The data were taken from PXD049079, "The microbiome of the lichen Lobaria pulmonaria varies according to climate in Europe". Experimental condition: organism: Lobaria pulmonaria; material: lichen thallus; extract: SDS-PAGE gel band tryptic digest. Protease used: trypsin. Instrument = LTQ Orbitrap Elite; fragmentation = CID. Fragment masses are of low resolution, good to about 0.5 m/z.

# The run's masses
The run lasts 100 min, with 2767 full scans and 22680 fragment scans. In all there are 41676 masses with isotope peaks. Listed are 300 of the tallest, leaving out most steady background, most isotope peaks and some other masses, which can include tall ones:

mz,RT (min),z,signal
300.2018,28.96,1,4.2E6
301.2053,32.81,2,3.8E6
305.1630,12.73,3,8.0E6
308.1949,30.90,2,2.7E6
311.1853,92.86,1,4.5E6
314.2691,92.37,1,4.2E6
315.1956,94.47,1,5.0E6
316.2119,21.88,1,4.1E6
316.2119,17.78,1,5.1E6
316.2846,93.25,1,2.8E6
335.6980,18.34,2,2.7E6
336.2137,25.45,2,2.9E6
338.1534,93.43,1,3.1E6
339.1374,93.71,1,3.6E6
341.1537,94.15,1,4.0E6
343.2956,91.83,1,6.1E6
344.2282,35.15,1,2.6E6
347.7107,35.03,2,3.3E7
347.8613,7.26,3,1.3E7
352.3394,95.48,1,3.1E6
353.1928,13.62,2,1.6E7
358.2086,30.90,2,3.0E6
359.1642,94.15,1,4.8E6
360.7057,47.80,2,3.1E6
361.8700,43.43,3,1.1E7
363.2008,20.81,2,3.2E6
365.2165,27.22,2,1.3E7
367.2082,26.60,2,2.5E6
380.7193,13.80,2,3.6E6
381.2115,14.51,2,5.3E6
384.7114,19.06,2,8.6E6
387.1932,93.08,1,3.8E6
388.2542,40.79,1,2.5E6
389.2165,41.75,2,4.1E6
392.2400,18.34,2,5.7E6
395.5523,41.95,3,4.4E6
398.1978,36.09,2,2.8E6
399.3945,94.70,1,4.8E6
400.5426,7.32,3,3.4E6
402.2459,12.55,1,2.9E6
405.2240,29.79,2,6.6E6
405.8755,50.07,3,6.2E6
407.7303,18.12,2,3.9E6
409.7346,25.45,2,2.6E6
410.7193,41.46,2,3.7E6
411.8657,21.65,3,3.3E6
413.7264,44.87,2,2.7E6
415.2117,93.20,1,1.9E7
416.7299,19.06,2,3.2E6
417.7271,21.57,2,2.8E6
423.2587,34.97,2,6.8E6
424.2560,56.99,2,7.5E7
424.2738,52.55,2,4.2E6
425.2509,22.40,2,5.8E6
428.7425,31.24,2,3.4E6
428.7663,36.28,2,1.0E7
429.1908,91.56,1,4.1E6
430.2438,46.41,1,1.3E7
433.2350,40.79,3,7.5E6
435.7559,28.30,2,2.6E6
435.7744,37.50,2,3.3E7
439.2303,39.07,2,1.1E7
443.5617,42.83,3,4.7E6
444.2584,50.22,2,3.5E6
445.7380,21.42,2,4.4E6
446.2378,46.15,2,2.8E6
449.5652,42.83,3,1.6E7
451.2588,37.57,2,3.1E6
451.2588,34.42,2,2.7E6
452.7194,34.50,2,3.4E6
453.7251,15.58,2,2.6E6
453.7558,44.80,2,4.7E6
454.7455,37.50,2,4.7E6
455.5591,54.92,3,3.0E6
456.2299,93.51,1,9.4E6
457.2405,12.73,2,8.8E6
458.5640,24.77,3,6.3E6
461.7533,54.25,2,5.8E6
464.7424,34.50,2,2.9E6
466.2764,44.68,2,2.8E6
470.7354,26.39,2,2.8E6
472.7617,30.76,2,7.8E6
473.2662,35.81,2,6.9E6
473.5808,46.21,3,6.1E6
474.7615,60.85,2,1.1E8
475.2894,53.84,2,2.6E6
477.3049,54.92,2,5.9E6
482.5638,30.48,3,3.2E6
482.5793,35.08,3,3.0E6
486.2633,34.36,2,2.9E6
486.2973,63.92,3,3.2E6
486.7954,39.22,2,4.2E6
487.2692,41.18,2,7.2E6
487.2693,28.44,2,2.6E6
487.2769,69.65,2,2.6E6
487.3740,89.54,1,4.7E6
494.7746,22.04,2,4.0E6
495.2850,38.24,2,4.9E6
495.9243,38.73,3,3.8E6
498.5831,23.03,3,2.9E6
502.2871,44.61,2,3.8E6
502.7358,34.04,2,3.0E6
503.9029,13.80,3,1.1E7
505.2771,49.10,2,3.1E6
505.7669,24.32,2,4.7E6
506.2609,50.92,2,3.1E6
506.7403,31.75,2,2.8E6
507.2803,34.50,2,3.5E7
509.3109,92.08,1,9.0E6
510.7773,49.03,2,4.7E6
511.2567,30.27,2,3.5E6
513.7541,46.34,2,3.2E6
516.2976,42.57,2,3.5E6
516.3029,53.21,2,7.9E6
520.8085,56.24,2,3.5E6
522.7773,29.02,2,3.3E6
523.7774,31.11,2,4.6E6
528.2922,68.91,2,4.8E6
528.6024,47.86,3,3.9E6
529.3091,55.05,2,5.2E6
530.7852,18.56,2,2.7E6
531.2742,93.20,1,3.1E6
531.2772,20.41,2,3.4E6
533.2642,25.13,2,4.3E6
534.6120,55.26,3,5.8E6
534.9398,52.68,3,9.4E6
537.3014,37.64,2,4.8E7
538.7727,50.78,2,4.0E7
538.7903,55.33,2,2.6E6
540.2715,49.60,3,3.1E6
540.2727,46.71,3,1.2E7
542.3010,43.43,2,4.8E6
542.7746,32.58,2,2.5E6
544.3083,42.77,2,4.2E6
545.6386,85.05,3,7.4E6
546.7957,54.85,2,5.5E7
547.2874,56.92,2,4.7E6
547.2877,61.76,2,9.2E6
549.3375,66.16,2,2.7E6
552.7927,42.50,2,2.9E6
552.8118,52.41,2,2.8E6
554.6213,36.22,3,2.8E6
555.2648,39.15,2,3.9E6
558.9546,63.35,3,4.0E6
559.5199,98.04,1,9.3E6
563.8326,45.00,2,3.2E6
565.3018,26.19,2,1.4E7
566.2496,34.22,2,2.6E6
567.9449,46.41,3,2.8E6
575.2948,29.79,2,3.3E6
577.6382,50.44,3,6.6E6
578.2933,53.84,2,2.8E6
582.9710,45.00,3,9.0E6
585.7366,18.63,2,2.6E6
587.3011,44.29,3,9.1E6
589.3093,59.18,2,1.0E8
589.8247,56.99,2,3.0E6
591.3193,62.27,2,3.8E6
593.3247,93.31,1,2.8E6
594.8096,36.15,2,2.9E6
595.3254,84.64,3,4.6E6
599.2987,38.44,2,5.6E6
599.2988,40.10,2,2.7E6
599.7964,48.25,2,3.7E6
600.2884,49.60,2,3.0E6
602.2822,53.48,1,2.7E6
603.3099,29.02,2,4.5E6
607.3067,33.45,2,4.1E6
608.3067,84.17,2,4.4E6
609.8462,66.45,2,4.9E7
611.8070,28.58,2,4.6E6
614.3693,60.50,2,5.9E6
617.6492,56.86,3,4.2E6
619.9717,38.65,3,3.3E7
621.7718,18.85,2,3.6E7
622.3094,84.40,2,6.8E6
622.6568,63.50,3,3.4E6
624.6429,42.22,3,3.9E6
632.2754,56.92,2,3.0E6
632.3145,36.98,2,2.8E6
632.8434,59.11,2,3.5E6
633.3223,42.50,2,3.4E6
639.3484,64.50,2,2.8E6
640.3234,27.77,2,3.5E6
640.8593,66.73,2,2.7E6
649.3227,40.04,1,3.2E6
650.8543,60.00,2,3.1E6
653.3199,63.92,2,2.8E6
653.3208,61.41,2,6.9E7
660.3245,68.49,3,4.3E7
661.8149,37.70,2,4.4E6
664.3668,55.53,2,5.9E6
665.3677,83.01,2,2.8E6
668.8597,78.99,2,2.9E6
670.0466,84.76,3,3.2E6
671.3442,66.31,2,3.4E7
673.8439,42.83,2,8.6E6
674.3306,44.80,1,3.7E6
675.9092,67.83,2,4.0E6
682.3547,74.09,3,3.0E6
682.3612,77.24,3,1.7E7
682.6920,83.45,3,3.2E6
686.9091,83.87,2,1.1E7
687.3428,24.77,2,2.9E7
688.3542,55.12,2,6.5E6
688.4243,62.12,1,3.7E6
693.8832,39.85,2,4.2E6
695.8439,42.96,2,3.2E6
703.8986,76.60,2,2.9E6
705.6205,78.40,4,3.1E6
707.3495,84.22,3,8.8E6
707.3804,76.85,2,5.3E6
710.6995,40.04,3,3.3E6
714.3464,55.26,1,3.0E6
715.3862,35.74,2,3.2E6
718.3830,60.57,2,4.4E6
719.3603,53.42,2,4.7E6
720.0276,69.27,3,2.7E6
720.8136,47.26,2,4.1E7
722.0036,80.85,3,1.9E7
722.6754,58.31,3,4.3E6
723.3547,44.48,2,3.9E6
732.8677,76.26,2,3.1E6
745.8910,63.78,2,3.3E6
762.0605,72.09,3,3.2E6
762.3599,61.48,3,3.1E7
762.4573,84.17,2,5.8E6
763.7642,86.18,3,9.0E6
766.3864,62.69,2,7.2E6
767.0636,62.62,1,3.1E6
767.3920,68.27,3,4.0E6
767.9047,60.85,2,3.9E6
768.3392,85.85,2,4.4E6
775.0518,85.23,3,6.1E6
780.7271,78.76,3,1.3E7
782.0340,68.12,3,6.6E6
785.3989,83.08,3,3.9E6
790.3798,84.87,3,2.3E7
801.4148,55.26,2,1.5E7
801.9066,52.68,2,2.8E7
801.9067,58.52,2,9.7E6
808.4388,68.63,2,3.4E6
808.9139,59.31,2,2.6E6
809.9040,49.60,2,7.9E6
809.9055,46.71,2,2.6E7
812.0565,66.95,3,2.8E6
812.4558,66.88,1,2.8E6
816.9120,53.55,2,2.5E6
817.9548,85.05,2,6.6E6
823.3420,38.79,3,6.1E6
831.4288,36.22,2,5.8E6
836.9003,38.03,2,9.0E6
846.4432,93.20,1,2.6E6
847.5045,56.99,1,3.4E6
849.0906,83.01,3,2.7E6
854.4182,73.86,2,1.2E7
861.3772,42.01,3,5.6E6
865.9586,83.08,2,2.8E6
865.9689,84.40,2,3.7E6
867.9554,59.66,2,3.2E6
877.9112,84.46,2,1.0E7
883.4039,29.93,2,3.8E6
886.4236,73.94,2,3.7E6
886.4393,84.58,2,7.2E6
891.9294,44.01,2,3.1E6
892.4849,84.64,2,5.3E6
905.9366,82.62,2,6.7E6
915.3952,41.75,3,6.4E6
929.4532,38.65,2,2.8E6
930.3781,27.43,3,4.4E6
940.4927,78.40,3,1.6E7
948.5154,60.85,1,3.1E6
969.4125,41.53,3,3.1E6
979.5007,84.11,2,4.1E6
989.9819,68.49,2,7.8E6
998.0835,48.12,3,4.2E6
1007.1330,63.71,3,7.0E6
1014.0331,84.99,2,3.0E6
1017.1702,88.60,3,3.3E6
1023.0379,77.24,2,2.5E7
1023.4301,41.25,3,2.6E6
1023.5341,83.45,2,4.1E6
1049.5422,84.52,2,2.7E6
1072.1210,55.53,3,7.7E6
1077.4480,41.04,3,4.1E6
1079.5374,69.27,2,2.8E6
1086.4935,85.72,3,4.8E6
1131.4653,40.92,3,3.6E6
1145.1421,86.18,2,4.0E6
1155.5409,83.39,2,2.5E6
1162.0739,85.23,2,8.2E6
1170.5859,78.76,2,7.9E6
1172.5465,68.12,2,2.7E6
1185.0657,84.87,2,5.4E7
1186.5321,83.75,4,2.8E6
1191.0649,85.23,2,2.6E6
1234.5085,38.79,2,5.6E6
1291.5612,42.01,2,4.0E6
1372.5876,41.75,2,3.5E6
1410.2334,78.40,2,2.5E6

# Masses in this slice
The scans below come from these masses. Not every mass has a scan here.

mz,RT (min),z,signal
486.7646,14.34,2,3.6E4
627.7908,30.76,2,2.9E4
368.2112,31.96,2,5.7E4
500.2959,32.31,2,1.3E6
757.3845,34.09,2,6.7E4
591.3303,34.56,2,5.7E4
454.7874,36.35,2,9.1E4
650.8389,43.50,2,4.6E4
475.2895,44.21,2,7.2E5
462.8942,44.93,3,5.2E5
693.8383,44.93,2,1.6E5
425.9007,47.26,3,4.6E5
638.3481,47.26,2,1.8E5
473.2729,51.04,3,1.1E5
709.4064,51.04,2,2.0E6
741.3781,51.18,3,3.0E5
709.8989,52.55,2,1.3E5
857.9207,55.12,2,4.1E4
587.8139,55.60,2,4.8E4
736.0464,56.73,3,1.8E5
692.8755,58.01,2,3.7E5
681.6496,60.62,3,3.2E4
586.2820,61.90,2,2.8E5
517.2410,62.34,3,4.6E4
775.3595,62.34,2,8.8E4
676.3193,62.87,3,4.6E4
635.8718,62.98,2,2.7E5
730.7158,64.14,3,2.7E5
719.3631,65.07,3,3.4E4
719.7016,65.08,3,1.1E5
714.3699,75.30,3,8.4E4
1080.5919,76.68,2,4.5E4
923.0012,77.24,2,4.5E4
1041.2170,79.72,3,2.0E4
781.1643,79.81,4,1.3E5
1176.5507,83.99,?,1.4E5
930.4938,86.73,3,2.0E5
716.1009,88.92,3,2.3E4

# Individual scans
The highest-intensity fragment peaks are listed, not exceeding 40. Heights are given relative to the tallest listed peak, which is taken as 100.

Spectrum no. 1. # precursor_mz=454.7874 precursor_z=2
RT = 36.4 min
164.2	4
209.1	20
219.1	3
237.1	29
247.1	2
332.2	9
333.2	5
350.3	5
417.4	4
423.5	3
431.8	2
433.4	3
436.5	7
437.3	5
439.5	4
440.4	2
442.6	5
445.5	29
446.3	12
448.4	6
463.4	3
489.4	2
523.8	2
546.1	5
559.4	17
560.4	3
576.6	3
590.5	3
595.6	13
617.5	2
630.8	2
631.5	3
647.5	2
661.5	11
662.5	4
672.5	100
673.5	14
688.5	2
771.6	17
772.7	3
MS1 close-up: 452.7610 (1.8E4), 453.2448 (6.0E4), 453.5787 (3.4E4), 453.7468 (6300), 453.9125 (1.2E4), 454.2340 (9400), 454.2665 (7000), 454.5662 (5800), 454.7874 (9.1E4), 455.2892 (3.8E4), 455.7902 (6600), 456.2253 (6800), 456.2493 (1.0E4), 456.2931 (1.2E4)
Fragment ions: 559.4 is y5+ | 672.5 is y6+ +L | 771.6 is y7+ +V | 237.1 is b2+ +HV | 350.3 is b3+ +L | 463.4 is b4+ +I | 647.5 is b6+ +IA | 219.1 is b2-H2O+ | 332.2 is b3-H2O+ | 209.1 is a2+ | 560.4 is y5+ iso1 | 673.5 is y6+ iso1 | 772.7 is y7+ iso1
Candidates:
- HVLIIASR - near certain

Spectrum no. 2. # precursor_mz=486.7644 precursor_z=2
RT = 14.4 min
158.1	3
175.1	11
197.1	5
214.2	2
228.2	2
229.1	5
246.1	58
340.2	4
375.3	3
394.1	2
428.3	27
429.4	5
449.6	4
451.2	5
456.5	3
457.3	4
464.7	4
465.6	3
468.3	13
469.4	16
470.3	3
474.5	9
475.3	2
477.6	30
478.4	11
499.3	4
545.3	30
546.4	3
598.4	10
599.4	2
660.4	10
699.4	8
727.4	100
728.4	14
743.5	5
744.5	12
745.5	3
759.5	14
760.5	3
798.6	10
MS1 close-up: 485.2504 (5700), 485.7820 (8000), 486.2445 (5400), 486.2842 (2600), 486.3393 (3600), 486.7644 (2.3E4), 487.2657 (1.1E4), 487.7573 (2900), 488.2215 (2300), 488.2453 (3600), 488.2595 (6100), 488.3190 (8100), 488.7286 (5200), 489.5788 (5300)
Fragment ions: 175.1 is y1+ +R | 246.1 is y2+ +A | 375.3 is y3+ +E | 474.5 is y4+ +V | 545.3 is y5+ +A | 660.4 is y6+ +D | 759.5 is y7+ +V | 214.2 is b2+ +GR | 428.3 is b4+ +VD | 499.3 is b5+ +A | 598.4 is b6+ +V | 727.4 is b7+ +E | 798.6 is b8+ +A | 158.1 is y1-NH3+ | 228.2 is y2-H2O+ | 457.3 is y4-NH3+ | 197.1 is b2-NH3+ | 699.4 is a7+ | 477.6 is precursor-H2O++ | 429.4 is b4+ iso1 | 475.3 is y4+ iso1 | 546.4 is y5+ iso1 | 599.4 is b6+ iso1 | 728.4 is b7+ iso1 | 760.5 is y7+ iso1
Candidates:
- GRVDAVEAR - very likely

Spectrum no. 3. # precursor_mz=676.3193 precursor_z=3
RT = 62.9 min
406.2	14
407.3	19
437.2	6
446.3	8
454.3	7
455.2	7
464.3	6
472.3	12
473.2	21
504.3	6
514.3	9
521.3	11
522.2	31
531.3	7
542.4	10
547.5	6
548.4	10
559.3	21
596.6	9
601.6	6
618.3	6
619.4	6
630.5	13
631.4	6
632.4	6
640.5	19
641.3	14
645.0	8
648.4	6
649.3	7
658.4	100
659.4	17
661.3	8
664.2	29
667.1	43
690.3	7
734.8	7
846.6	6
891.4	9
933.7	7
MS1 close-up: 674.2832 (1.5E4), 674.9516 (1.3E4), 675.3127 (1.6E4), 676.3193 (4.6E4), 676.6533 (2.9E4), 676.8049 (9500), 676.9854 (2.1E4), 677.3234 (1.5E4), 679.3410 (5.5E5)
Fragment ions: 446.3 is y4+ | 559.3 is y5+ +L | 630.5 is y6+ +A | 933.7 is y9+ +SSE | 891.4 is b16++ | 542.4 is y5-NH3+ | 631.4 is y6+ iso1
Candidates:
- MVSNEYEQLSSEALEAAR - very likely

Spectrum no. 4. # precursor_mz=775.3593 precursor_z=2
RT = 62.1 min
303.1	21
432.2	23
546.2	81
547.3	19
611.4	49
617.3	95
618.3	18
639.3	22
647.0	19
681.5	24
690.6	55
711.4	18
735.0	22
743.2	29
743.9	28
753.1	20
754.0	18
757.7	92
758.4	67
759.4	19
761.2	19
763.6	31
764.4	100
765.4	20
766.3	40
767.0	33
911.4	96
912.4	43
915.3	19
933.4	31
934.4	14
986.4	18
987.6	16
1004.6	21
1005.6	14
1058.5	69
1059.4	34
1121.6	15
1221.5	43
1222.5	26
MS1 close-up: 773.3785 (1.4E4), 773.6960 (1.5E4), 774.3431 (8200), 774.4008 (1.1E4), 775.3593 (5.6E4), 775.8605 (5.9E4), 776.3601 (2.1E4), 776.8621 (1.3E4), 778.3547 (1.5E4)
Fragment ions: 303.1 is y2+ +QR | 432.2 is y3+ +E | 546.2 is y4+ +N | 617.3 is y5+ +A | 764.4 is y6+ +F | 911.4 is y7+ +F | 1058.5 is y8+ +M[Oxidation] | 1221.5 is y9+ +Y | 611.4 is y9++ | 647.0 is y10++ +A | 690.6 is y11++ +S | 639.3 is b6+ | 933.4 is b8+ +FF | 1004.6 is b9+ +A | 681.5 is y11-H2O++ | 915.3 is b8-H2O+ | 986.4 is b9-H2O+ | 766.3 is precursor-H2O++ | 547.3 is y4+ iso1 | 618.3 is y5+ iso1 | 765.4 is y6+ iso1 | 912.4 is y7+ iso1 | 934.4 is b8+ iso1 | 1005.6 is b9+ iso1 | 1059.4 is y8+ iso1 | 1222.5 is y9+ iso1
Candidates:
- GLSAYM[Oxidation]FFANEQR - near certain

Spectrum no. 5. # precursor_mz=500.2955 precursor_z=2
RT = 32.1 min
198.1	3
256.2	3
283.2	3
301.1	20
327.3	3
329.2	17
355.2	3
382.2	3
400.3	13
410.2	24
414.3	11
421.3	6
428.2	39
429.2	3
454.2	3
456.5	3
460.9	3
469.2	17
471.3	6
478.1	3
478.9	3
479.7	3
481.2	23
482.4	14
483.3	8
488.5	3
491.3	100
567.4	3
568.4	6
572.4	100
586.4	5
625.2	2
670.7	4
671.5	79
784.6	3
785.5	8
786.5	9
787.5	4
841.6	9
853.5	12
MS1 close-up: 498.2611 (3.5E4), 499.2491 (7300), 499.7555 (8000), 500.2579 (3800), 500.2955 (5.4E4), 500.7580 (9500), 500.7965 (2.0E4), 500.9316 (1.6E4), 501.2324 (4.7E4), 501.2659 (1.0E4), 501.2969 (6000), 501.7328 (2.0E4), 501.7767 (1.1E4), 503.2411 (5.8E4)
Fragment ions: 414.3 is y4+ | 572.4 is y6+ +AS | 671.5 is y7+ +V | 784.6 is y8+ +L | 841.6 is y9+ +G | 421.3 is y9++ | 329.2 is b4+ | 428.2 is b5+ +V | 586.4 is b7+ +AS | 853.5 is b10+ +PAV | 198.1 is b3-H2O+ | 410.2 is b5-H2O+ | 481.2 is b6-H2O+ | 568.4 is b7-H2O+ | 301.1 is a4+ | 400.3 is a5+ | 471.3 is a6+ | 491.3 is precursor-H2O++ | 429.2 is b5+ iso1
Candidates:
- GTGLVASPAVK - likely
- GTGIVASPAVK - long shot
The sequence fits with Ile and with Leu.

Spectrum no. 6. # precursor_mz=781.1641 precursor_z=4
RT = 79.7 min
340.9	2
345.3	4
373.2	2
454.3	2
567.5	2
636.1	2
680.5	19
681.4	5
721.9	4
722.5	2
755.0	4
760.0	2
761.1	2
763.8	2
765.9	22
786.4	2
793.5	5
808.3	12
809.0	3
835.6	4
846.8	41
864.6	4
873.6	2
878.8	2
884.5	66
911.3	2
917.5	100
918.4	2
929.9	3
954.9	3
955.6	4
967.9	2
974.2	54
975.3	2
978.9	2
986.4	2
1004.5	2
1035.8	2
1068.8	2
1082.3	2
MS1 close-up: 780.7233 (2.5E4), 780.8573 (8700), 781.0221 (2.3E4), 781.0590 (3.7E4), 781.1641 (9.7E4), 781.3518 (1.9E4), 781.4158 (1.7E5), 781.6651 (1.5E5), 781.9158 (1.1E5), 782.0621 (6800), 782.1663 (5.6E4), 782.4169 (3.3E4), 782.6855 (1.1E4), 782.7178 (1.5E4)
Fragment ions: 680.5 is y6+ | 793.5 is y7+ +L | 864.6 is y8+ +A | 835.6 is y15++ | 808.3 is y23+++ | 846.8 is y24+++ +D | 884.5 is y25+++ +L | 917.5 is y26+++ +V | 974.2 is y28+++ +GI | 373.2 is b4+ | 454.3 is b5-H2O+ | 567.5 is b6-H2O+ | 345.3 is a4+ | 681.4 is y6+ iso1
Candidates:
- TTGIVLDSGDGVTHVVPIYEGFALPHAISR - near certain

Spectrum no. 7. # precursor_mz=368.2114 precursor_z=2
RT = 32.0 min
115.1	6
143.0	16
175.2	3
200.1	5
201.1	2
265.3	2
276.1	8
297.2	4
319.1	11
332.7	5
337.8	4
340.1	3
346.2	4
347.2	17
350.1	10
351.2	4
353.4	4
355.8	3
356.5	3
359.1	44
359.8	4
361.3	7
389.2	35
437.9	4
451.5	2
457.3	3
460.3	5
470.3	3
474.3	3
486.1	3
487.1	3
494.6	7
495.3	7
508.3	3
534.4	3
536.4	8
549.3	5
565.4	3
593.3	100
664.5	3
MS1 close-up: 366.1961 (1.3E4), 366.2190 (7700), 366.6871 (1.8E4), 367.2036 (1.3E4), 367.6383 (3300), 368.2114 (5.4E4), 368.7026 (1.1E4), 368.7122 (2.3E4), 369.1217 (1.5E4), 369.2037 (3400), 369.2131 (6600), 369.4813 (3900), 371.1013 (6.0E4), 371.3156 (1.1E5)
Fragment ions: 175.2 is y1+ +R | 276.1 is y2+ +T | 389.2 is y3+ +L | 536.4 is y4+ +F | 593.3 is y5+ +G | 332.7 is y6++ +A | 143.0 is b2+ +AA | 200.1 is b3+ +G | 347.2 is b4+ +F | 460.3 is b5+ +L | 115.1 is a2+ | 319.1 is a4+ | 359.1 is precursor-H2O++
Candidates:
- AAGFLTR - very likely

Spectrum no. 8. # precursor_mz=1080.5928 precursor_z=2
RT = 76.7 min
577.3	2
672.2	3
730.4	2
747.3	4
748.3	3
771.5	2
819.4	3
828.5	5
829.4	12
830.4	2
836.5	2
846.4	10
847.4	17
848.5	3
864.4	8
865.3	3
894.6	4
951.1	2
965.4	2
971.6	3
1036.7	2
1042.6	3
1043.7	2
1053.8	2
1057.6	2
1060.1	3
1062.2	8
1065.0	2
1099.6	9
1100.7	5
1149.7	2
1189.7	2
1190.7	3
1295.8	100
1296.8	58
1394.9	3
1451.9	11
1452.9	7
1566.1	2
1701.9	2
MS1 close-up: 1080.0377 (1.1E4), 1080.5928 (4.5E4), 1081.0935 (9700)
Fragment ions: 771.5 is y7+ | 971.6 is y9+ +TV | 1295.8 is y13+ | 1394.9 is y14+ +V | 1451.9 is y15+ +G | 864.4 is b8+ | 577.3 is b5-H2O+ | 747.3 is b7-H2O+ | 846.4 is b8-H2O+ | 847.4 is b8-NH3+ | 836.5 is a8+ | 1099.6 is y11+ or b11-H2O+ | 848.5 is b8-NH3+ iso1 | 865.3 is b8+ iso1 | 1296.8 is y13+ iso1 | 1452.9 is y15+ iso1
Candidates:
- ETYNSLGVPVGATVQAIQAIK via the M+1 peak - very likely

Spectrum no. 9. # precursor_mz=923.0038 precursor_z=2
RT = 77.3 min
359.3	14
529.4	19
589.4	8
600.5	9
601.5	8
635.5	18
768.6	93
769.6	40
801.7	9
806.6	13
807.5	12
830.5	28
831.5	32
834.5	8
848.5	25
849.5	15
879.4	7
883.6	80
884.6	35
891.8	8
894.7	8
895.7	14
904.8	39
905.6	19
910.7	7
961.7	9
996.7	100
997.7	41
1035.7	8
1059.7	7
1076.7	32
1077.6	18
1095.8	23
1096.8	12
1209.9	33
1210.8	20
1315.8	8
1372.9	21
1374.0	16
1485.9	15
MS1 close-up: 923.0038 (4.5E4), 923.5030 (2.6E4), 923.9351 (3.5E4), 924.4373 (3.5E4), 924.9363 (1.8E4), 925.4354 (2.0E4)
Fragment ions: 359.3 is y3+ +ALR | 529.4 is y5+ +GI | 600.5 is y6+ +A | 768.6 is y8+ +PA | 883.6 is y9+ +D | 996.7 is y10+ +L | 1095.8 is y11+ +V | 1209.9 is y12+ +N | 1372.9 is y13+ +Y | 801.7 is y16++ +SAA | 635.5 is b6+ | 848.5 is b8+ +NV | 961.7 is b9+ +L | 1076.7 is b10+ +D | 1315.8 is b13+ +PAA | 1485.9 is b15+ +GI | 830.5 is b8-H2O+ | 831.5 is b8-NH3+ | 1059.7 is b10-NH3+ | 769.6 is y8+ iso1 | 849.5 is b8+ iso1 | 884.6 is y9+ iso1 | 997.7 is y10+ iso1 | 1077.6 is b10+ iso1 | 1096.8 is y11+ iso1 | 1210.8 is y12+ iso1 | 1374.0 is y13+ iso1
Candidates:
- EISAAYNVLDPAAGIALR via the M+1 peak - near certain

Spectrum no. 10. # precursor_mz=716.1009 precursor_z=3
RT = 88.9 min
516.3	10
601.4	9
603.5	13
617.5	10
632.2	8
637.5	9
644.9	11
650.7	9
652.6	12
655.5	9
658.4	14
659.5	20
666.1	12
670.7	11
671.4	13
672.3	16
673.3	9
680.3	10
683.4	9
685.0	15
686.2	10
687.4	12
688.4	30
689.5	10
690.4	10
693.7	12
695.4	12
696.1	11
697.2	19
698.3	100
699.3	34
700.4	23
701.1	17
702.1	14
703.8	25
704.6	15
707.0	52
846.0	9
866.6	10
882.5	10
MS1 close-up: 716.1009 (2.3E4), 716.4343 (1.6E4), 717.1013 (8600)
Fragment ions: 516.3 is y4+ | 603.5 is y5+ +S | 846.0 is y16++ | 866.6 is b9+ | 659.5 is b14++ | 707.0 is b15-H2O++
Candidates:
- IVSGVPEAIPVVGVLISDLLR - toss-up

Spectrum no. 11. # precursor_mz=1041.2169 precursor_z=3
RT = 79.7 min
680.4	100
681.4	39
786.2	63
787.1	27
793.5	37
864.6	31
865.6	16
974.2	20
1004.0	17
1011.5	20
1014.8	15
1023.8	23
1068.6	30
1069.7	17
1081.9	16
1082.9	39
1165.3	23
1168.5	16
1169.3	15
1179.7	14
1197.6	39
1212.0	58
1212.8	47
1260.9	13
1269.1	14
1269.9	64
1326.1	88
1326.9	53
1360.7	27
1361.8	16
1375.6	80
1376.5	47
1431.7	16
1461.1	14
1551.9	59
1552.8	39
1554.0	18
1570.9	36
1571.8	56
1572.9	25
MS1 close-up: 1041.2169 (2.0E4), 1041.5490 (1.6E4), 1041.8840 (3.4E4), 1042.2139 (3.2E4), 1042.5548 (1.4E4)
Same neutral mass as scan 6, in a different charge state and at about the same time. Shared peaks include that scan's y6+, y7+, y8+ and y28+++.
Fragment ions: 680.4 is y6+ | 793.5 is y7+ +L | 864.6 is y8+ +A | 1011.5 is y9+ +F | 1068.6 is y10+ +G | 1197.6 is y11+ +E | 1360.7 is y12+ +Y | 1570.9 is y14+ +PI | 786.2 is y14++ | 1004.0 is y18++ | 1081.9 is y20++ +GV | 1168.5 is y22++ +GD | 1212.0 is y23++ +S | 1269.1 is y24++ +D | 1326.1 is y25++ +L | 1375.6 is y26++ +V | 1431.7 is y27++ +I | 974.2 is y28+++ +G | 1551.9 is b16+ | 1165.3 is b23++ | 681.4 is y6+ iso1 | 865.6 is y8+ iso1 | 1069.7 is y10+ iso1 | 1361.8 is y12+ iso1 | 1552.8 is b16+ iso1
Candidates:
- TTGIVLDSGDGVTHVVPIYEGFALPHAISR - near certain

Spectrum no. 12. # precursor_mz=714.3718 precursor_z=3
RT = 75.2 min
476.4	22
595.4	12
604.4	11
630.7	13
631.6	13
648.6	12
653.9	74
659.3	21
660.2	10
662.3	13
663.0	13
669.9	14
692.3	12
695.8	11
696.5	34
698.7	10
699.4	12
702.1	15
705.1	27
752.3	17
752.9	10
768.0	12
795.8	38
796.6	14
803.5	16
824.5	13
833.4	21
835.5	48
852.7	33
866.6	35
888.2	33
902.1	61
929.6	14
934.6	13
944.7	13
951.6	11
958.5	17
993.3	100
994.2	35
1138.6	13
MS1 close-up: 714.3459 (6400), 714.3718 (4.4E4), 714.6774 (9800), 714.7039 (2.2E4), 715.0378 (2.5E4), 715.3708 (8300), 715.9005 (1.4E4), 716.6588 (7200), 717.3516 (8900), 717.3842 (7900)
Fragment ions: 476.4 is y4+ | 803.5 is y7+ +DVI | 934.6 is y8+ +M | 1138.6 is y10+ +GF | 653.9 is y12++ +PA | 833.4 is b7+
Candidates:
- VRTDPTYPAGFMDVISIEK via the M+2 peak - likely

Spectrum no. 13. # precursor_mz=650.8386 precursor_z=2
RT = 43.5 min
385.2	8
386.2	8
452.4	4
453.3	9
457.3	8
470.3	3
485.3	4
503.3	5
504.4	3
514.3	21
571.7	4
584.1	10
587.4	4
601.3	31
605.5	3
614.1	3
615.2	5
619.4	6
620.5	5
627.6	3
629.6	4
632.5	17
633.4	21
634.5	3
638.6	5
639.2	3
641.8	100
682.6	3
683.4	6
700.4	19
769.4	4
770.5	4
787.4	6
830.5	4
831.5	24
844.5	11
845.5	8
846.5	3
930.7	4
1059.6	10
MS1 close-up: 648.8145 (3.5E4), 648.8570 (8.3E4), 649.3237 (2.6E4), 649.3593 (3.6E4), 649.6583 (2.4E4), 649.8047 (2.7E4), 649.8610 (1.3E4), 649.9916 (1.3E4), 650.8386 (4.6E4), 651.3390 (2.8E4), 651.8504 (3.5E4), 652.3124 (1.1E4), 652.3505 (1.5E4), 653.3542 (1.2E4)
Fragment ions: 457.3 is y5+ | 514.3 is y6+ +G | 831.5 is y9+ +MVS | 930.7 is y10+ +V | 1059.6 is y11+ +E | 470.3 is b4+ | 787.4 is b7+ +MVS | 844.5 is b8+ +G | 452.4 is b4-H2O+ | 453.3 is b4-NH3+ | 769.4 is b7-H2O+ | 770.5 is b7-NH3+ | 601.3 is y7+ or b5+ | 700.4 is y8+ or b6+ | 641.8 is precursor-H2O++ | 845.5 is b8+ iso1
Candidates:
- QIEVMVSGPGAGR - near certain

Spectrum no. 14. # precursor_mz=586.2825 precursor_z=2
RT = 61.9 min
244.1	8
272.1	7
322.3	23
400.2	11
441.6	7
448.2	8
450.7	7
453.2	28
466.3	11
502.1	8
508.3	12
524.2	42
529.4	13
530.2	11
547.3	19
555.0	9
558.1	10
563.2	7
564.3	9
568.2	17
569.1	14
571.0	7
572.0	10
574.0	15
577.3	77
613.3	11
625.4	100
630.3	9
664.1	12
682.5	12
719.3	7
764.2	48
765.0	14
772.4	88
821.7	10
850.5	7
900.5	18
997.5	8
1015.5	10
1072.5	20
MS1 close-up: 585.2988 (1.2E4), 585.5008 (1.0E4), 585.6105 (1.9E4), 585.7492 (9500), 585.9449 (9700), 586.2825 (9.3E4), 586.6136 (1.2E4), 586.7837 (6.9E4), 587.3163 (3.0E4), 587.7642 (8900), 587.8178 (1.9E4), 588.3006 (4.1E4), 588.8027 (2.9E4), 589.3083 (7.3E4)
Fragment ions: 322.3 is y2+ +FR | 453.2 is y3+ +M | 524.2 is y4+ +A | 625.4 is y5+ +T | 772.4 is y6+ +F | 900.5 is y7+ +Q | 450.7 is y7++ | 1015.5 is y8+ +D | 508.3 is y8++ | 1072.5 is y9+ +G | 272.1 is b3+ +VGD | 400.2 is b4+ +Q | 547.3 is b5+ +F | 719.3 is b7+ +TA | 850.5 is b8+ +M | 997.5 is b9+ +F | 529.4 is b5-H2O+ | 630.3 is b6-H2O+ | 244.1 is a3+ | 577.3 is precursor-H2O++
Candidates:
- VGDQFTAMFR - near certain

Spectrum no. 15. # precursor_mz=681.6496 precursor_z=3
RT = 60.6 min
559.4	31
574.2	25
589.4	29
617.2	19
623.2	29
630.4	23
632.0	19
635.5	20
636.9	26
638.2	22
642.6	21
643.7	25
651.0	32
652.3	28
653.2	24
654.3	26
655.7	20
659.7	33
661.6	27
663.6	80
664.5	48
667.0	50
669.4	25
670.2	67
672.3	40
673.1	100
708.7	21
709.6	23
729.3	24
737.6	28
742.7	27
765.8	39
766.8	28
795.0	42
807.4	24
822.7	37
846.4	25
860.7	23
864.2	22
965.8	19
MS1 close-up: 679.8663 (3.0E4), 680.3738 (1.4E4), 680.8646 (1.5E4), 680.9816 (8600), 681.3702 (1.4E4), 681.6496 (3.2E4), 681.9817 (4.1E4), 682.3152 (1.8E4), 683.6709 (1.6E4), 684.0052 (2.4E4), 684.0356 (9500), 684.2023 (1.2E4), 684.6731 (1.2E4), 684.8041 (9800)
Fragment ions: 559.4 is y5+ | 630.4 is y6+ +A | 846.4 is y8+ +SE | 652.3 is y12++ | 742.7 is b13++ | 864.2 is b15++ +LE
Candidates:
- M[Oxidation]VSNEYEQLSSEALEAAR - toss-up

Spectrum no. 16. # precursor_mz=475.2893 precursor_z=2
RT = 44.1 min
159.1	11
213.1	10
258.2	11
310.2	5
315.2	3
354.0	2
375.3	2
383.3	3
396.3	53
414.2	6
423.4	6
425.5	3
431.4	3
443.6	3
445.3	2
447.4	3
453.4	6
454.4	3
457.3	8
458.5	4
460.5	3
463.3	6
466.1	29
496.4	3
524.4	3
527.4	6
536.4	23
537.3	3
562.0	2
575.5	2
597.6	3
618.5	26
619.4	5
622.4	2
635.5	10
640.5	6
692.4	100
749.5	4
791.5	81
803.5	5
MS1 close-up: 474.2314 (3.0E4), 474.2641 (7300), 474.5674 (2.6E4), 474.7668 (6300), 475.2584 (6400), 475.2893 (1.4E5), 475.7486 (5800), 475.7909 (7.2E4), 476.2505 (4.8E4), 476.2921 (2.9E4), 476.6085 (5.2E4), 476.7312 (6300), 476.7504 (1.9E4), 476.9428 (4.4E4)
Fragment ions: 310.2 is y2+ +YK | 423.4 is y3+ +I | 536.4 is y4+ +I | 635.5 is y5+ +V | 692.4 is y6+ +G | 791.5 is y7+ +V | 396.3 is y7++ | 159.1 is b2+ +SA | 258.2 is b3+ +V | 315.2 is b4+ +G | 414.2 is b5+ +V | 527.4 is b6+ +I | 640.5 is b7+ +I | 803.5 is b8+ +Y | 622.4 is b7-H2O+ | 466.1 is precursor-H2O++ | 537.3 is y4+ iso1
Candidates:
- SAVGVIIYK - near certain

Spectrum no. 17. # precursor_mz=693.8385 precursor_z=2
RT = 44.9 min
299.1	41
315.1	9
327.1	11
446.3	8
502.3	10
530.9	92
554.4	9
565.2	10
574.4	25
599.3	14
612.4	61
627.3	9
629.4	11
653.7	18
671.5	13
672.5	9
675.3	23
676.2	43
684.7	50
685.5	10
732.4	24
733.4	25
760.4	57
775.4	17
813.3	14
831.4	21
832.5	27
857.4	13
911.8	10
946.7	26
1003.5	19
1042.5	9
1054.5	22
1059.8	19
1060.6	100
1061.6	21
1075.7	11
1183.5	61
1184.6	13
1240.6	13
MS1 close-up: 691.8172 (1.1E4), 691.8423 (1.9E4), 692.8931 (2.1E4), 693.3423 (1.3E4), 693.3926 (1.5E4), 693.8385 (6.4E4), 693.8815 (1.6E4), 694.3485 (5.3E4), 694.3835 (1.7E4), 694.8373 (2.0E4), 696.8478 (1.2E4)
Fragment ions: 446.3 is y4+ | 574.4 is y5+ +K | 760.4 is y7+ +AD | 946.7 is y8+ +W | 1003.5 is y9+ +G | 502.3 is y9++ | 1060.6 is y10+ +G | 530.9 is y10++ | 612.4 is y11++ +Y | 327.1 is b2+ +YY | 627.3 is b5+ +GGW | 813.3 is b7+ +AD | 1054.5 is b9+ +KI | 1183.5 is b10+ +E | 1240.6 is b11+ +G | 315.1 is y3-H2O+ | 1042.5 is y10-H2O+ | 299.1 is a2+ | 599.3 is a5+ | 684.7 is precursor-H2O++ | 1061.6 is y10+ iso1 | 1184.6 is b10+ iso1
Candidates:
- YYGGWADKIEGK - near certain

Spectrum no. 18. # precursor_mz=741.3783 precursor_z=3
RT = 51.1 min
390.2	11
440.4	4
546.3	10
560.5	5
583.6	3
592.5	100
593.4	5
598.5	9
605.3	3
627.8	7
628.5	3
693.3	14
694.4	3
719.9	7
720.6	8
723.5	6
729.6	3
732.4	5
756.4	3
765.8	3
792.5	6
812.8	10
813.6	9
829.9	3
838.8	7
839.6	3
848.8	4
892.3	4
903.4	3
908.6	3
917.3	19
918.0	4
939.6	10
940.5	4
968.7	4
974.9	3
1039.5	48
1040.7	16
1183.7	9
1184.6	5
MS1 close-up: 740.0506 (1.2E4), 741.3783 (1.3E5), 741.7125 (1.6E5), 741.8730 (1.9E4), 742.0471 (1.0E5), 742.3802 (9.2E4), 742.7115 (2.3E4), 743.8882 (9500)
Fragment ions: 390.2 is y3+ +NEK | 546.3 is y5+ +GV | 693.3 is y6+ +M[Oxidation] | 792.5 is y7+ +V | 939.6 is y8+ +F | 1183.7 is y10+ +PM[Oxidation] | 592.5 is y10++ | 627.8 is y11++ +A | 812.8 is y15++ | 440.4 is b4+ | 598.5 is b6+ +SA | 968.7 is b10+ | 1039.5 is b11+ +A | 917.3 is b18++ | 829.9 is b16-H2O++ | 694.4 is y6+ iso1 | 940.5 is y8+ iso1 | 1040.7 is b11+ iso1 | 1184.6 is y10+ iso1
Candidates:
- KVVISAPSADAPM[Oxidation]FVM[Oxidation]GVNEK - near certain

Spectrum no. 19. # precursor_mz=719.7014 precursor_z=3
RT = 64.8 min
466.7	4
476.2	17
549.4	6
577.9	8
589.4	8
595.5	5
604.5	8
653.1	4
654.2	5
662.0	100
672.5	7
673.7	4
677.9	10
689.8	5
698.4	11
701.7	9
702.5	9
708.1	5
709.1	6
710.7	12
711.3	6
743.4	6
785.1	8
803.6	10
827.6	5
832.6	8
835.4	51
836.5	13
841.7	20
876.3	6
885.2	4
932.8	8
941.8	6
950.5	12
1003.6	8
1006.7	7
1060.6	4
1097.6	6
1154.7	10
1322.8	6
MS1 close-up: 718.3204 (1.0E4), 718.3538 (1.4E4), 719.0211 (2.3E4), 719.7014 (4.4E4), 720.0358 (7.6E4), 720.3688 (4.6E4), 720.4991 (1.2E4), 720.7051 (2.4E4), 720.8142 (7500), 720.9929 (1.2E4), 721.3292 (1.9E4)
Fragment ions: 476.2 is y4+ | 589.4 is y5+ +I | 803.6 is y7+ +DV | 950.5 is y8+ +M[Oxidation] | 1097.6 is y9+ +F | 549.4 is y9++ | 1154.7 is y10+ +G | 577.9 is y10++ | 1322.8 is y12+ +PA | 662.0 is y12++ | 743.4 is y13++ +Y | 604.5 is y11-H2O++ | 653.1 is y12-H2O++ | 785.1 is y14-H2O++
Candidates:
- VRTDPTYPAGFM[Oxidation]DVISIEK via the M+2 peak - very likely

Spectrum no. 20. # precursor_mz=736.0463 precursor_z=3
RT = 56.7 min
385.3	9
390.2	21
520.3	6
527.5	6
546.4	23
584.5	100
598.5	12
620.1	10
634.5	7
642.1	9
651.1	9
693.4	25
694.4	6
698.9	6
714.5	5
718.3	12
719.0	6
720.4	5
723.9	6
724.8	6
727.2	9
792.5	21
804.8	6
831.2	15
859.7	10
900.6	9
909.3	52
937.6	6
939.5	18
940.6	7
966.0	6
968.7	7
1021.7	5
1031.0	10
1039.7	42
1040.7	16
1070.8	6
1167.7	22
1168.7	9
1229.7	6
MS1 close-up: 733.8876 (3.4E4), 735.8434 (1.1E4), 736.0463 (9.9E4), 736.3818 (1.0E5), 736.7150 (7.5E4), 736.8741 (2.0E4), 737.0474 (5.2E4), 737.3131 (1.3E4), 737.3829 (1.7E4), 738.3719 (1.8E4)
Compared with scan 18, the neutral mass is about 16.00 Da lighter. Recurring here: scan 18's b6+, b10+, y3+, y5+, y6+, y7+ and y8+. Shifted by that mass, divided by the ion's charge: that scan's b18++ to 909.3, y10+ to 1167.7, y10++ to 584.5, y11++ to 620.1, y15++ to 804.8.
Fragment ions: 390.2 is y3+ +NEK | 546.4 is y5+ +GV | 693.4 is y6+ +M[Oxidation] | 792.5 is y7+ +V | 939.5 is y8+ +F | 1070.8 is y9+ +M | 1167.7 is y10+ +P | 584.5 is y10++ | 620.1 is y11++ +A | 804.8 is y15++ | 527.5 is b5+ | 598.5 is b6+ +A | 968.7 is b10+ | 520.3 is b11++ +A | 634.5 is b13++ +PM | 831.2 is b16++ +FVM[Oxidation] | 859.7 is b17++ +G | 909.3 is b18++ +V | 966.0 is b19++ +N | 698.9 is b14-H2O++ | 1039.7 is b11+ or y20++ | 694.4 is y6+ iso1 | 1168.7 is y10+ iso1
Candidates:
- KVVISAPSADAPMFVM[Oxidation]GVNEK - near certain

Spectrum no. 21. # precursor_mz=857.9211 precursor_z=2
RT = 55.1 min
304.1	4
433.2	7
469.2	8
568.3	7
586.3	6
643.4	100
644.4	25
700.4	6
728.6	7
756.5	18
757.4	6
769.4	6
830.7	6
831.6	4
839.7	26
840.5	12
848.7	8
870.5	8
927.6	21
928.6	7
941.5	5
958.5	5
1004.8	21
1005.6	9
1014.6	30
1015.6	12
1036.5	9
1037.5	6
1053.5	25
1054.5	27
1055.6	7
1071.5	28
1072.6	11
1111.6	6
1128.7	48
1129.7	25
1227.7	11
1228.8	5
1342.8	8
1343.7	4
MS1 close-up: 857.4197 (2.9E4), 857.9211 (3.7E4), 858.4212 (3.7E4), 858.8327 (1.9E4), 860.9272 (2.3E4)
Fragment ions: 304.1 is y2+ +ER | 433.2 is y3+ +E | 643.4 is y5+ +PI | 756.5 is y6+ +L | 870.5 is y7+ +N | 927.6 is y8+ +G | 1014.6 is y9+ +S | 1128.7 is y10+ +N | 1227.7 is y11+ +V | 1342.8 is y12+ +D | 728.6 is y13++ +L | 586.3 is b5+ | 700.4 is b6+ +N | 958.5 is b9+ +SGN | 1071.5 is b10+ +L | 1111.6 is y10-NH3+ | 469.2 is b4-H2O+ | 568.3 is b5-H2O+ | 769.4 is b7-H2O+ | 941.5 is b9-NH3+ | 1053.5 is b10-H2O+ | 1054.5 is b10-NH3+ | 848.7 is precursor-H2O++ | 644.4 is y5+ iso1 | 757.4 is y6+ iso1 | 928.6 is y8+ iso1 | 1015.6 is y9+ iso1 | 1055.6 is b10-NH3+ iso1 | 1072.6 is b10+ iso1 | 1129.7 is y10+ iso1 | 1228.8 is y11+ iso1 | 1343.7 is y12+ iso1
Candidates:
- EELDVNSGNLPIEER via the M+1 peak - near certain

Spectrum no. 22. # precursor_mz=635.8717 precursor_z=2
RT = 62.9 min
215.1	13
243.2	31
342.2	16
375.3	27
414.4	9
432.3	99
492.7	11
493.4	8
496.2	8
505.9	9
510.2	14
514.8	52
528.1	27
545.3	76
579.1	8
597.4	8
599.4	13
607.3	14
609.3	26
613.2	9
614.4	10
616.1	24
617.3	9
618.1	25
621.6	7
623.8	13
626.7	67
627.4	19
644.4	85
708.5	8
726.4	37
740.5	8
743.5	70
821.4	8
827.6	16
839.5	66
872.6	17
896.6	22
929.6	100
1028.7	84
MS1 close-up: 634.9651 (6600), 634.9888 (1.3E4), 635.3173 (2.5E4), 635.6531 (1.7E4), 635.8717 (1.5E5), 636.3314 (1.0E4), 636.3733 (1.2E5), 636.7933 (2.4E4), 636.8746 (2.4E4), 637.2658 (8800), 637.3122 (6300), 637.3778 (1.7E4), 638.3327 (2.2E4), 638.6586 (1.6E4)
Fragment ions: 375.3 is y3+ +TVR | 432.3 is y4+ +G | 545.3 is y5+ +I | 644.4 is y6+ +V | 743.5 is y7+ +V | 872.6 is y8+ +E | 929.6 is y9+ +G | 1028.7 is y10+ +V | 514.8 is y10++ | 579.1 is y11++ +E | 243.2 is b2+ +LE | 342.2 is b3+ +V | 726.4 is b7+ | 839.5 is b8+ +I | 896.6 is b9+ +G | 414.4 is y4-H2O+ | 505.9 is y10-H2O++ | 510.2 is b5-H2O+ | 609.3 is b6-H2O+ | 708.5 is b7-H2O+ | 821.4 is b8-H2O+ | 215.1 is a2+ | 599.4 is a6+ | 626.7 is precursor-H2O++
Candidates:
- LEVGEVVIGTVR - near certain

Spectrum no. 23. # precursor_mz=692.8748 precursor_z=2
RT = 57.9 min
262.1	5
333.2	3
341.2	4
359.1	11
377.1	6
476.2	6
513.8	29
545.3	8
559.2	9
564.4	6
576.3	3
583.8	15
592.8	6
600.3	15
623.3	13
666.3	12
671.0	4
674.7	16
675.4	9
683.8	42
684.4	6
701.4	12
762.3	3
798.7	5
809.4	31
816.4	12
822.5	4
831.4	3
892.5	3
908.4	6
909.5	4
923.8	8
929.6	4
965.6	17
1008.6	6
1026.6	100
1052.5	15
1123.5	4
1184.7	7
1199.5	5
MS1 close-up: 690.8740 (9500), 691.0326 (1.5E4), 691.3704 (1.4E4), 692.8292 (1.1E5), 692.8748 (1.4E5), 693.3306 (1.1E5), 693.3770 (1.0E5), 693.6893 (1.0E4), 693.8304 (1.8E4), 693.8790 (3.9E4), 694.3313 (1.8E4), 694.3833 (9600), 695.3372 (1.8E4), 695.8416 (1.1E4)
Fragment ions: 545.3 is y5+ | 701.4 is y7+ +GV | 816.4 is y8+ +D | 929.6 is y9+ +I | 1026.6 is y10+ +P | 513.8 is y10++ | 564.4 is y11++ +T | 1184.7 is y12+ +G | 592.8 is y12++ | 359.1 is b4+ | 1008.6 is y10-H2O+ | 583.8 is y12-H2O++ | 341.2 is b4-H2O+ | 666.3 is b7-H2O+ | 822.5 is b9-H2O+ | 683.8 is precursor-H2O++
Candidates:
- SLGTPIDGVAEGIR - near certain

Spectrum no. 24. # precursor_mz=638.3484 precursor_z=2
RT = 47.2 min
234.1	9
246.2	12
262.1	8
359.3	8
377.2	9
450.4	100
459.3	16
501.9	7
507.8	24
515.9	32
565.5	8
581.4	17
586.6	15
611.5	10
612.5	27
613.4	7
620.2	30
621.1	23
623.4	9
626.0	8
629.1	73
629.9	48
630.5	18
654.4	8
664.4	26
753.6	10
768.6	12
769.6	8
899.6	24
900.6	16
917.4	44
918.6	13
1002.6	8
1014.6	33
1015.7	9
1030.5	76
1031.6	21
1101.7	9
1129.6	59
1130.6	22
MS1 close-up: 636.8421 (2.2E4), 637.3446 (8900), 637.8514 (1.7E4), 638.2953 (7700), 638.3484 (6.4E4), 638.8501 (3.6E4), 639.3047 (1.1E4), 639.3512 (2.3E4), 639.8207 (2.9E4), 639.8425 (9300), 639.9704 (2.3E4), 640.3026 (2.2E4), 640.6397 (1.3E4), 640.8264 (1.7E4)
Fragment ions: 246.2 is y2+ +VK | 359.3 is y3+ +I | 612.5 is y6+ +PGV | 768.6 is y7+ +R | 899.6 is y8+ +M | 450.4 is y8++ | 1014.6 is y9+ +D | 507.8 is y9++ | 581.4 is y10++ +F | 262.1 is b2+ +NF | 377.2 is b3+ +D | 664.4 is b5+ +MR | 917.4 is b8+ +PGV | 459.3 is b8++ | 1030.5 is b9+ +I | 515.9 is b9++ | 1129.6 is b10+ +V | 565.5 is b10++ | 234.1 is a2+ | 1101.7 is a10+ | 629.1 is precursor-H2O++ | 613.4 is y6+ iso1 | 900.6 is y8+ iso1 | 918.6 is b8+ iso1 | 1015.7 is y9+ iso1 | 1031.6 is b9+ iso1 | 1130.6 is b10+ iso1
Candidates:
- NFDMRPGVIVK - near certain

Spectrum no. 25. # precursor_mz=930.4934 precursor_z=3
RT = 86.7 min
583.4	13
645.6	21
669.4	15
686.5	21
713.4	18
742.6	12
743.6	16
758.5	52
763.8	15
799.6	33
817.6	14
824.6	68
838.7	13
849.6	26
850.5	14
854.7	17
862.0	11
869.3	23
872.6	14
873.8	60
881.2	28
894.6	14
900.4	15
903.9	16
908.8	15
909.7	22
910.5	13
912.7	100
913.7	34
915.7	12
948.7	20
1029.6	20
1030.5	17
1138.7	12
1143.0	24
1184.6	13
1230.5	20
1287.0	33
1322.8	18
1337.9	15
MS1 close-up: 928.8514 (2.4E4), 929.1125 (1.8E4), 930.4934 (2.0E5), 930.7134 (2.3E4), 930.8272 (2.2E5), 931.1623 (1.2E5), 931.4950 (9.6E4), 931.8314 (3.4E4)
Fragment ions: 645.6 is y6+ | 758.5 is y7+ +I | 873.8 is y8+ +D | 1029.6 is y10+ +VG | 1143.0 is y11+ +L | 799.6 is b8+ | 912.7 is b9+ +L | 1138.7 is b11+ +PE | 1337.9 is b13+ +QA | 669.4 is b13++ | 824.6 is b15++ +FY | 881.2 is b16++ +L | 1287.0 is b24++ | 894.6 is b9-H2O+ | 913.7 is b9+ iso1
Candidates:
- ILSGELDALPEQAFYLVGDINEAIAK - very likely

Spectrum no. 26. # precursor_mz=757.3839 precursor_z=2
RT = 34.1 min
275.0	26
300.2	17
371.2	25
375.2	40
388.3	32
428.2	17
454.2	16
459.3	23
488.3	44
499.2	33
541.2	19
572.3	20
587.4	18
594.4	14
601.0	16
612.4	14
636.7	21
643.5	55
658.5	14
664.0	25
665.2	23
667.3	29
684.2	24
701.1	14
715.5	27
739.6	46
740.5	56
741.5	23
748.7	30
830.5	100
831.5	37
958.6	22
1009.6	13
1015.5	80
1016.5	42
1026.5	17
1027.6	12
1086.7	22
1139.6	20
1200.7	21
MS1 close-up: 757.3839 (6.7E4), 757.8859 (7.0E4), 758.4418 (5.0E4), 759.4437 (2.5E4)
Fragment ions: 375.2 is y3+ +AER | 488.3 is y4+ +I | 587.4 is y5+ +V | 658.5 is y6+ +A | 715.5 is y7+ +G | 830.5 is y8+ +N[Deamidated] | 958.6 is y9+ +Q | 1015.5 is y10+ +G | 1086.7 is y11+ +A | 1200.7 is y12+ +N | 601.0 is y12++ | 701.1 is y14++ +AE | 428.2 is b4+ | 499.2 is b5+ +A | 684.2 is b7+ +GQ | 1026.5 is b11+ | 1139.6 is b12+ +I | 667.3 is b7-NH3+ | 1009.6 is b11-NH3+ | 748.7 is precursor-H2O++ | 831.5 is y8+ iso1 | 1016.5 is y10+ iso1 | 1027.6 is b11+ iso1
Candidates:
- IAENAGQN[Deamidated]GAVIAER - near certain

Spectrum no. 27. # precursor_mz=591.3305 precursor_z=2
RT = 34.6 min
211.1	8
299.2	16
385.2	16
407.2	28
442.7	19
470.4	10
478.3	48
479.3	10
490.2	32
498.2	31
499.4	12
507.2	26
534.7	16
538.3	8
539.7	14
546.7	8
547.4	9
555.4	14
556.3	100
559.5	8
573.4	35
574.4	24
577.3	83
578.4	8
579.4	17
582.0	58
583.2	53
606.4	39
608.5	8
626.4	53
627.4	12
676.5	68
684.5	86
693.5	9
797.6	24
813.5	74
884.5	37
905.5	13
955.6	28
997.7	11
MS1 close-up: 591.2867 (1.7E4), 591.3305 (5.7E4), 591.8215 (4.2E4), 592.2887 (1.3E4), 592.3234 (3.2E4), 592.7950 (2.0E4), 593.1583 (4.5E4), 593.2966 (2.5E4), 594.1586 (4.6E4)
Fragment ions: 556.3 is y5+ | 684.5 is y7+ +GA | 797.6 is y8+ +L | 997.7 is y10+ +AE | 385.2 is b4+ | 498.2 is b5+ +L | 555.4 is b6+ +G | 626.4 is b7+ +A | 608.5 is b7-H2O+ | 470.4 is a5+ | 582.0 is precursor-H2O++ | 499.4 is b5+ iso1
Candidates:
- LAAELGAPPSQK - near certain

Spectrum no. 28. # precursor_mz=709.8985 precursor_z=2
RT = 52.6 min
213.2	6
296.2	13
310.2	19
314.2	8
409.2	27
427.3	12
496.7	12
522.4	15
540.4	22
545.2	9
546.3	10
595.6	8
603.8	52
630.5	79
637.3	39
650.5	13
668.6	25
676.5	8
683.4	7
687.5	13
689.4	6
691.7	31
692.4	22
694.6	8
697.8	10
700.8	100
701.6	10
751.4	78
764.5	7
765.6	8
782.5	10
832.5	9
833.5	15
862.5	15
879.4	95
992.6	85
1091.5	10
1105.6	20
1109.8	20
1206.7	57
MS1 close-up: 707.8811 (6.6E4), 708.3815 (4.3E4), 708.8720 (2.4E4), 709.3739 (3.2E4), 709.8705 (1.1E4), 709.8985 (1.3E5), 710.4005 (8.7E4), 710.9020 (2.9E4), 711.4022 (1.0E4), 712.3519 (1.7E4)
Fragment ions: 310.2 is y2+ +YK | 637.3 is y5+ +PTQ[Deamidated] | 751.4 is y6+ +N | 879.4 is y7+ +Q | 992.6 is y8+ +I | 496.7 is y8++ | 1105.6 is y9+ +I | 1206.7 is y10+ +T | 603.8 is y10++ | 213.2 is b2+ +IV | 314.2 is b3+ +T | 427.3 is b4+ +I | 668.6 is b6+ +IQ | 782.5 is b7+ +N | 1109.8 is b10+ +PTQ[Deamidated] | 296.2 is b3-H2O+ | 409.2 is b4-H2O+ | 522.4 is b5-H2O+ | 650.5 is b6-H2O+ | 764.5 is b7-H2O+ | 765.6 is b7-NH3+ | 540.4 is b5+ or y4+ | 862.5 is y7-NH3+ or b8-NH3+ | 700.8 is precursor-H2O++
Candidates:
- IVTIIQNPTQ[Deamidated]YK - very likely

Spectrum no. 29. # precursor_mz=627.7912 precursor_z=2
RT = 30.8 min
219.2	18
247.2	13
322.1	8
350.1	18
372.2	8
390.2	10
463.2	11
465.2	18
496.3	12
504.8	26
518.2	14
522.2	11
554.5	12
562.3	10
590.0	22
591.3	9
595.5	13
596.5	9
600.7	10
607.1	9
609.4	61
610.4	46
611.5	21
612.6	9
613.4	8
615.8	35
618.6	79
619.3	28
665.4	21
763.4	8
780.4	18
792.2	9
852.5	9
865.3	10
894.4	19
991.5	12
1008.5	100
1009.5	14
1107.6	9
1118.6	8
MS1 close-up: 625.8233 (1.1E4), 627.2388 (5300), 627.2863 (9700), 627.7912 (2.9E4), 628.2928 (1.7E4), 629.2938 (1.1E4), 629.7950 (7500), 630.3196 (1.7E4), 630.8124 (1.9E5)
Fragment ions: 390.2 is y3+ +ENK | 518.2 is y4+ +Q | 665.4 is y5+ +F | 780.4 is y6+ +D | 894.4 is y7+ +N | 1008.5 is y8+ +N | 504.8 is y8++ | 1107.6 is y9+ +V | 554.5 is y9++ | 247.2 is b2+ +FV | 865.3 is b7+ | 372.2 is y3-H2O+ | 991.5 is y8-NH3+ | 219.2 is a2+ | 562.3 is a5+ | 618.6 is precursor-H2O++ | 1009.5 is y8+ iso1
Candidates:
- FVNNDFQENK - near certain

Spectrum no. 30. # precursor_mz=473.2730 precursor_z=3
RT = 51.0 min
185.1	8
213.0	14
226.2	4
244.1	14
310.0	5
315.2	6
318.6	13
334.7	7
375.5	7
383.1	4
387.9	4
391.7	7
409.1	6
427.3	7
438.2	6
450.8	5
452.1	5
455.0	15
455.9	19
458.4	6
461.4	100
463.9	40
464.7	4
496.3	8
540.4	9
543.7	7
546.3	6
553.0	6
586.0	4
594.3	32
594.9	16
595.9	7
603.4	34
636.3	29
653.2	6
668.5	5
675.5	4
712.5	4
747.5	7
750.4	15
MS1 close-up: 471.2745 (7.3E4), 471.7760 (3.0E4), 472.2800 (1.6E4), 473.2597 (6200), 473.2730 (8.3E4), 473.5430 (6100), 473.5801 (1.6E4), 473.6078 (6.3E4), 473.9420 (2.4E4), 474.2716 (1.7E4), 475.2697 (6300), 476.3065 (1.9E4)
Against scan 28, this peptide measures about 0.99 Da lighter. Recurring here: that scan's b2+, b4+, b6+, y8++ and y10++.
Fragment ions: 438.2 is y3+ +QYK | 636.3 is y5+ +PT | 318.6 is y5++ | 750.4 is y6+ +N | 496.3 is y8++ +IQ | 553.0 is y9++ +I | 603.4 is y10++ +T | 213.0 is b2+ +IV | 427.3 is b4+ +TI | 540.4 is b5+ +I | 668.5 is b6+ +Q | 334.7 is b6++ | 391.7 is b7++ +N | 185.1 is a2+
Candidates:
- IVTIIQNPTQYK - near certain

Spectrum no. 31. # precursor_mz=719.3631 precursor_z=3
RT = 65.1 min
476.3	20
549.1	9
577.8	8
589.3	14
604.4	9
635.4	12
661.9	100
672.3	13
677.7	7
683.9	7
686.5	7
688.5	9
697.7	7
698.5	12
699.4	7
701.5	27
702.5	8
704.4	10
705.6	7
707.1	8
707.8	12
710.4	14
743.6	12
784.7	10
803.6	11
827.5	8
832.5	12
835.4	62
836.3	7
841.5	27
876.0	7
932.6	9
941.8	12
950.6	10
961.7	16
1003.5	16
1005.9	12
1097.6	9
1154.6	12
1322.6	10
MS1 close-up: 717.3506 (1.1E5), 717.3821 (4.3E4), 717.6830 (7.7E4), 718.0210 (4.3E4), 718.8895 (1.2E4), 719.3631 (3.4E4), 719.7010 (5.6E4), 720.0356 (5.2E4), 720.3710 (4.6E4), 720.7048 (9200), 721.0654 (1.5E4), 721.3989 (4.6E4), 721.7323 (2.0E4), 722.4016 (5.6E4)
Fragment ions: 476.3 is y4+ | 589.3 is y5+ +I | 688.5 is y6+ +V | 803.6 is y7+ +D | 1097.6 is y9+ +FM[Oxidation] | 1154.6 is y10+ +G | 577.8 is y10++ | 1322.6 is y12+ +PA | 661.9 is y12++ | 743.6 is y13++ +Y | 932.6 is y8-H2O+ | 604.4 is y11-H2O++ | 950.6 is y8+ or y17++
Candidates:
- VRTDPTYPAGFM[Oxidation]DVISIEK via the M+1 peak - near certain

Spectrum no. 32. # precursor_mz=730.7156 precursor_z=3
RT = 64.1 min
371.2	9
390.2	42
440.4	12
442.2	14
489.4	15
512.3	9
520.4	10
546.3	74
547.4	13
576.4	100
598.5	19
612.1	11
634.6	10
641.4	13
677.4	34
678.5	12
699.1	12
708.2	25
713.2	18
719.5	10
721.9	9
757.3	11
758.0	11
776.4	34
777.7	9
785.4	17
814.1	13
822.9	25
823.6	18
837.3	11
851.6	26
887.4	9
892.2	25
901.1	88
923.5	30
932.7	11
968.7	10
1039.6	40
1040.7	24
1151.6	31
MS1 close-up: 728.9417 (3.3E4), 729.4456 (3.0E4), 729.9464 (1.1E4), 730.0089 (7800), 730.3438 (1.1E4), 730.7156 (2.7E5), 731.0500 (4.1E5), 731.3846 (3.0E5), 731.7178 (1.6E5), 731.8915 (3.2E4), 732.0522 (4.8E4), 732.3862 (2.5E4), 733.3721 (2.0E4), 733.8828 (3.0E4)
Relative to scan 20, this peptide measures about 15.99 Da lighter. Shared peaks include scan 20's b6+, b10+, b11++, b13++, y3+ and y5+. Shifted by that mass, divided by the ion's charge: that scan's b16++ to 822.9, b17++ to 851.6, b18++ to 901.1, y6+ to 677.4, y7+ to 776.4.
Fragment ions: 390.2 is y3+ +NEK | 489.4 is y4+ +V | 546.3 is y5+ +G | 677.4 is y6+ +M | 776.4 is y7+ +V | 923.5 is y8+ +F | 1151.6 is y10+ +PM | 576.4 is y10++ | 612.1 is y11++ +A | 932.7 is y18++ | 440.4 is b4+ | 598.5 is b6+ +SA | 968.7 is b10+ | 1039.6 is b11+ +A | 520.4 is b11++ | 634.6 is b13++ +PM | 708.2 is b14++ +F | 757.3 is b15++ +V | 822.9 is b16++ +M | 851.6 is b17++ +G | 901.1 is b18++ +V | 699.1 is b14-H2O++ | 814.1 is b16-H2O++ | 892.2 is b18-H2O++ | 547.4 is y5+ iso1 | 1040.7 is b11+ iso1
Candidates:
- KVVISAPSADAPMFVMGVNEK - near certain

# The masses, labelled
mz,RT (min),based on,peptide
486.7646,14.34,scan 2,GRVDAVEAR
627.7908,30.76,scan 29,FVNNDFQENK
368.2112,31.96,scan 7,AAGFLTR
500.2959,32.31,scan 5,GTGLVASPAVK (I or L uncertain)
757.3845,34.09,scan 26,IAENAGQN[Deamidated]GAVIAER
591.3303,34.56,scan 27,LAAELGAPPSQK
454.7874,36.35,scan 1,HVLIIASR
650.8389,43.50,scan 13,QIEVMVSGPGAGR
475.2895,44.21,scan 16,SAVGVIIYK
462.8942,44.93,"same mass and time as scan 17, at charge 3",YYGGWADKIEGK
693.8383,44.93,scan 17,YYGGWADKIEGK
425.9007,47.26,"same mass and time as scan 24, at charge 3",NFDMRPGVIVK
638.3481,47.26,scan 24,NFDMRPGVIVK
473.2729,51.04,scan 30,IVTIIQNPTQYK
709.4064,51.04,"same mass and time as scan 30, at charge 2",IVTIIQNPTQYK
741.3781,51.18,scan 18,KVVISAPSADAPM[Oxidation]FVM[Oxidation]GVNEK
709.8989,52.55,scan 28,IVTIIQNPTQ[Deamidated]YK
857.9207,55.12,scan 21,EELDVNSGNLPIEER via the M+1 peak
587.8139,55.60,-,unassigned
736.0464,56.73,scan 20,KVVISAPSADAPMFVM[Oxidation]GVNEK
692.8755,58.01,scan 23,SLGTPIDGVAEGIR
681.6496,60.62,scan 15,M[Oxidation]VSNEYEQLSSEALEAAR (uncertain)
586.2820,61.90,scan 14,VGDQFTAMFR
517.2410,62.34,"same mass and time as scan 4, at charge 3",GLSAYM[Oxidation]FFANEQR
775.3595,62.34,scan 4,GLSAYM[Oxidation]FFANEQR
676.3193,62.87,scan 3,MVSNEYEQLSSEALEAAR
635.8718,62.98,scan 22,LEVGEVVIGTVR
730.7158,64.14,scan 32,KVVISAPSADAPMFVMGVNEK
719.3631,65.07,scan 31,VRTDPTYPAGFM[Oxidation]DVISIEK via the M+1 peak
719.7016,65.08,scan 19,VRTDPTYPAGFM[Oxidation]DVISIEK via the M+2 peak
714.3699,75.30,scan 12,VRTDPTYPAGFMDVISIEK via the M+2 peak (uncertain)
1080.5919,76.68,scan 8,ETYNSLGVPVGATVQAIQAIK via the M+1 peak
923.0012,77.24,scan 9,EISAAYNVLDPAAGIALR via the M+1 peak
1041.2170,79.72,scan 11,TTGIVLDSGDGVTHVVPIYEGFALPHAISR
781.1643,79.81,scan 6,TTGIVLDSGDGVTHVVPIYEGFALPHAISR
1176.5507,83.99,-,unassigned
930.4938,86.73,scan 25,ILSGELDALPEQAFYLVGDINEAIAK
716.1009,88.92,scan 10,IVSGVPEAIPVVGVLISDLLR (only a guess)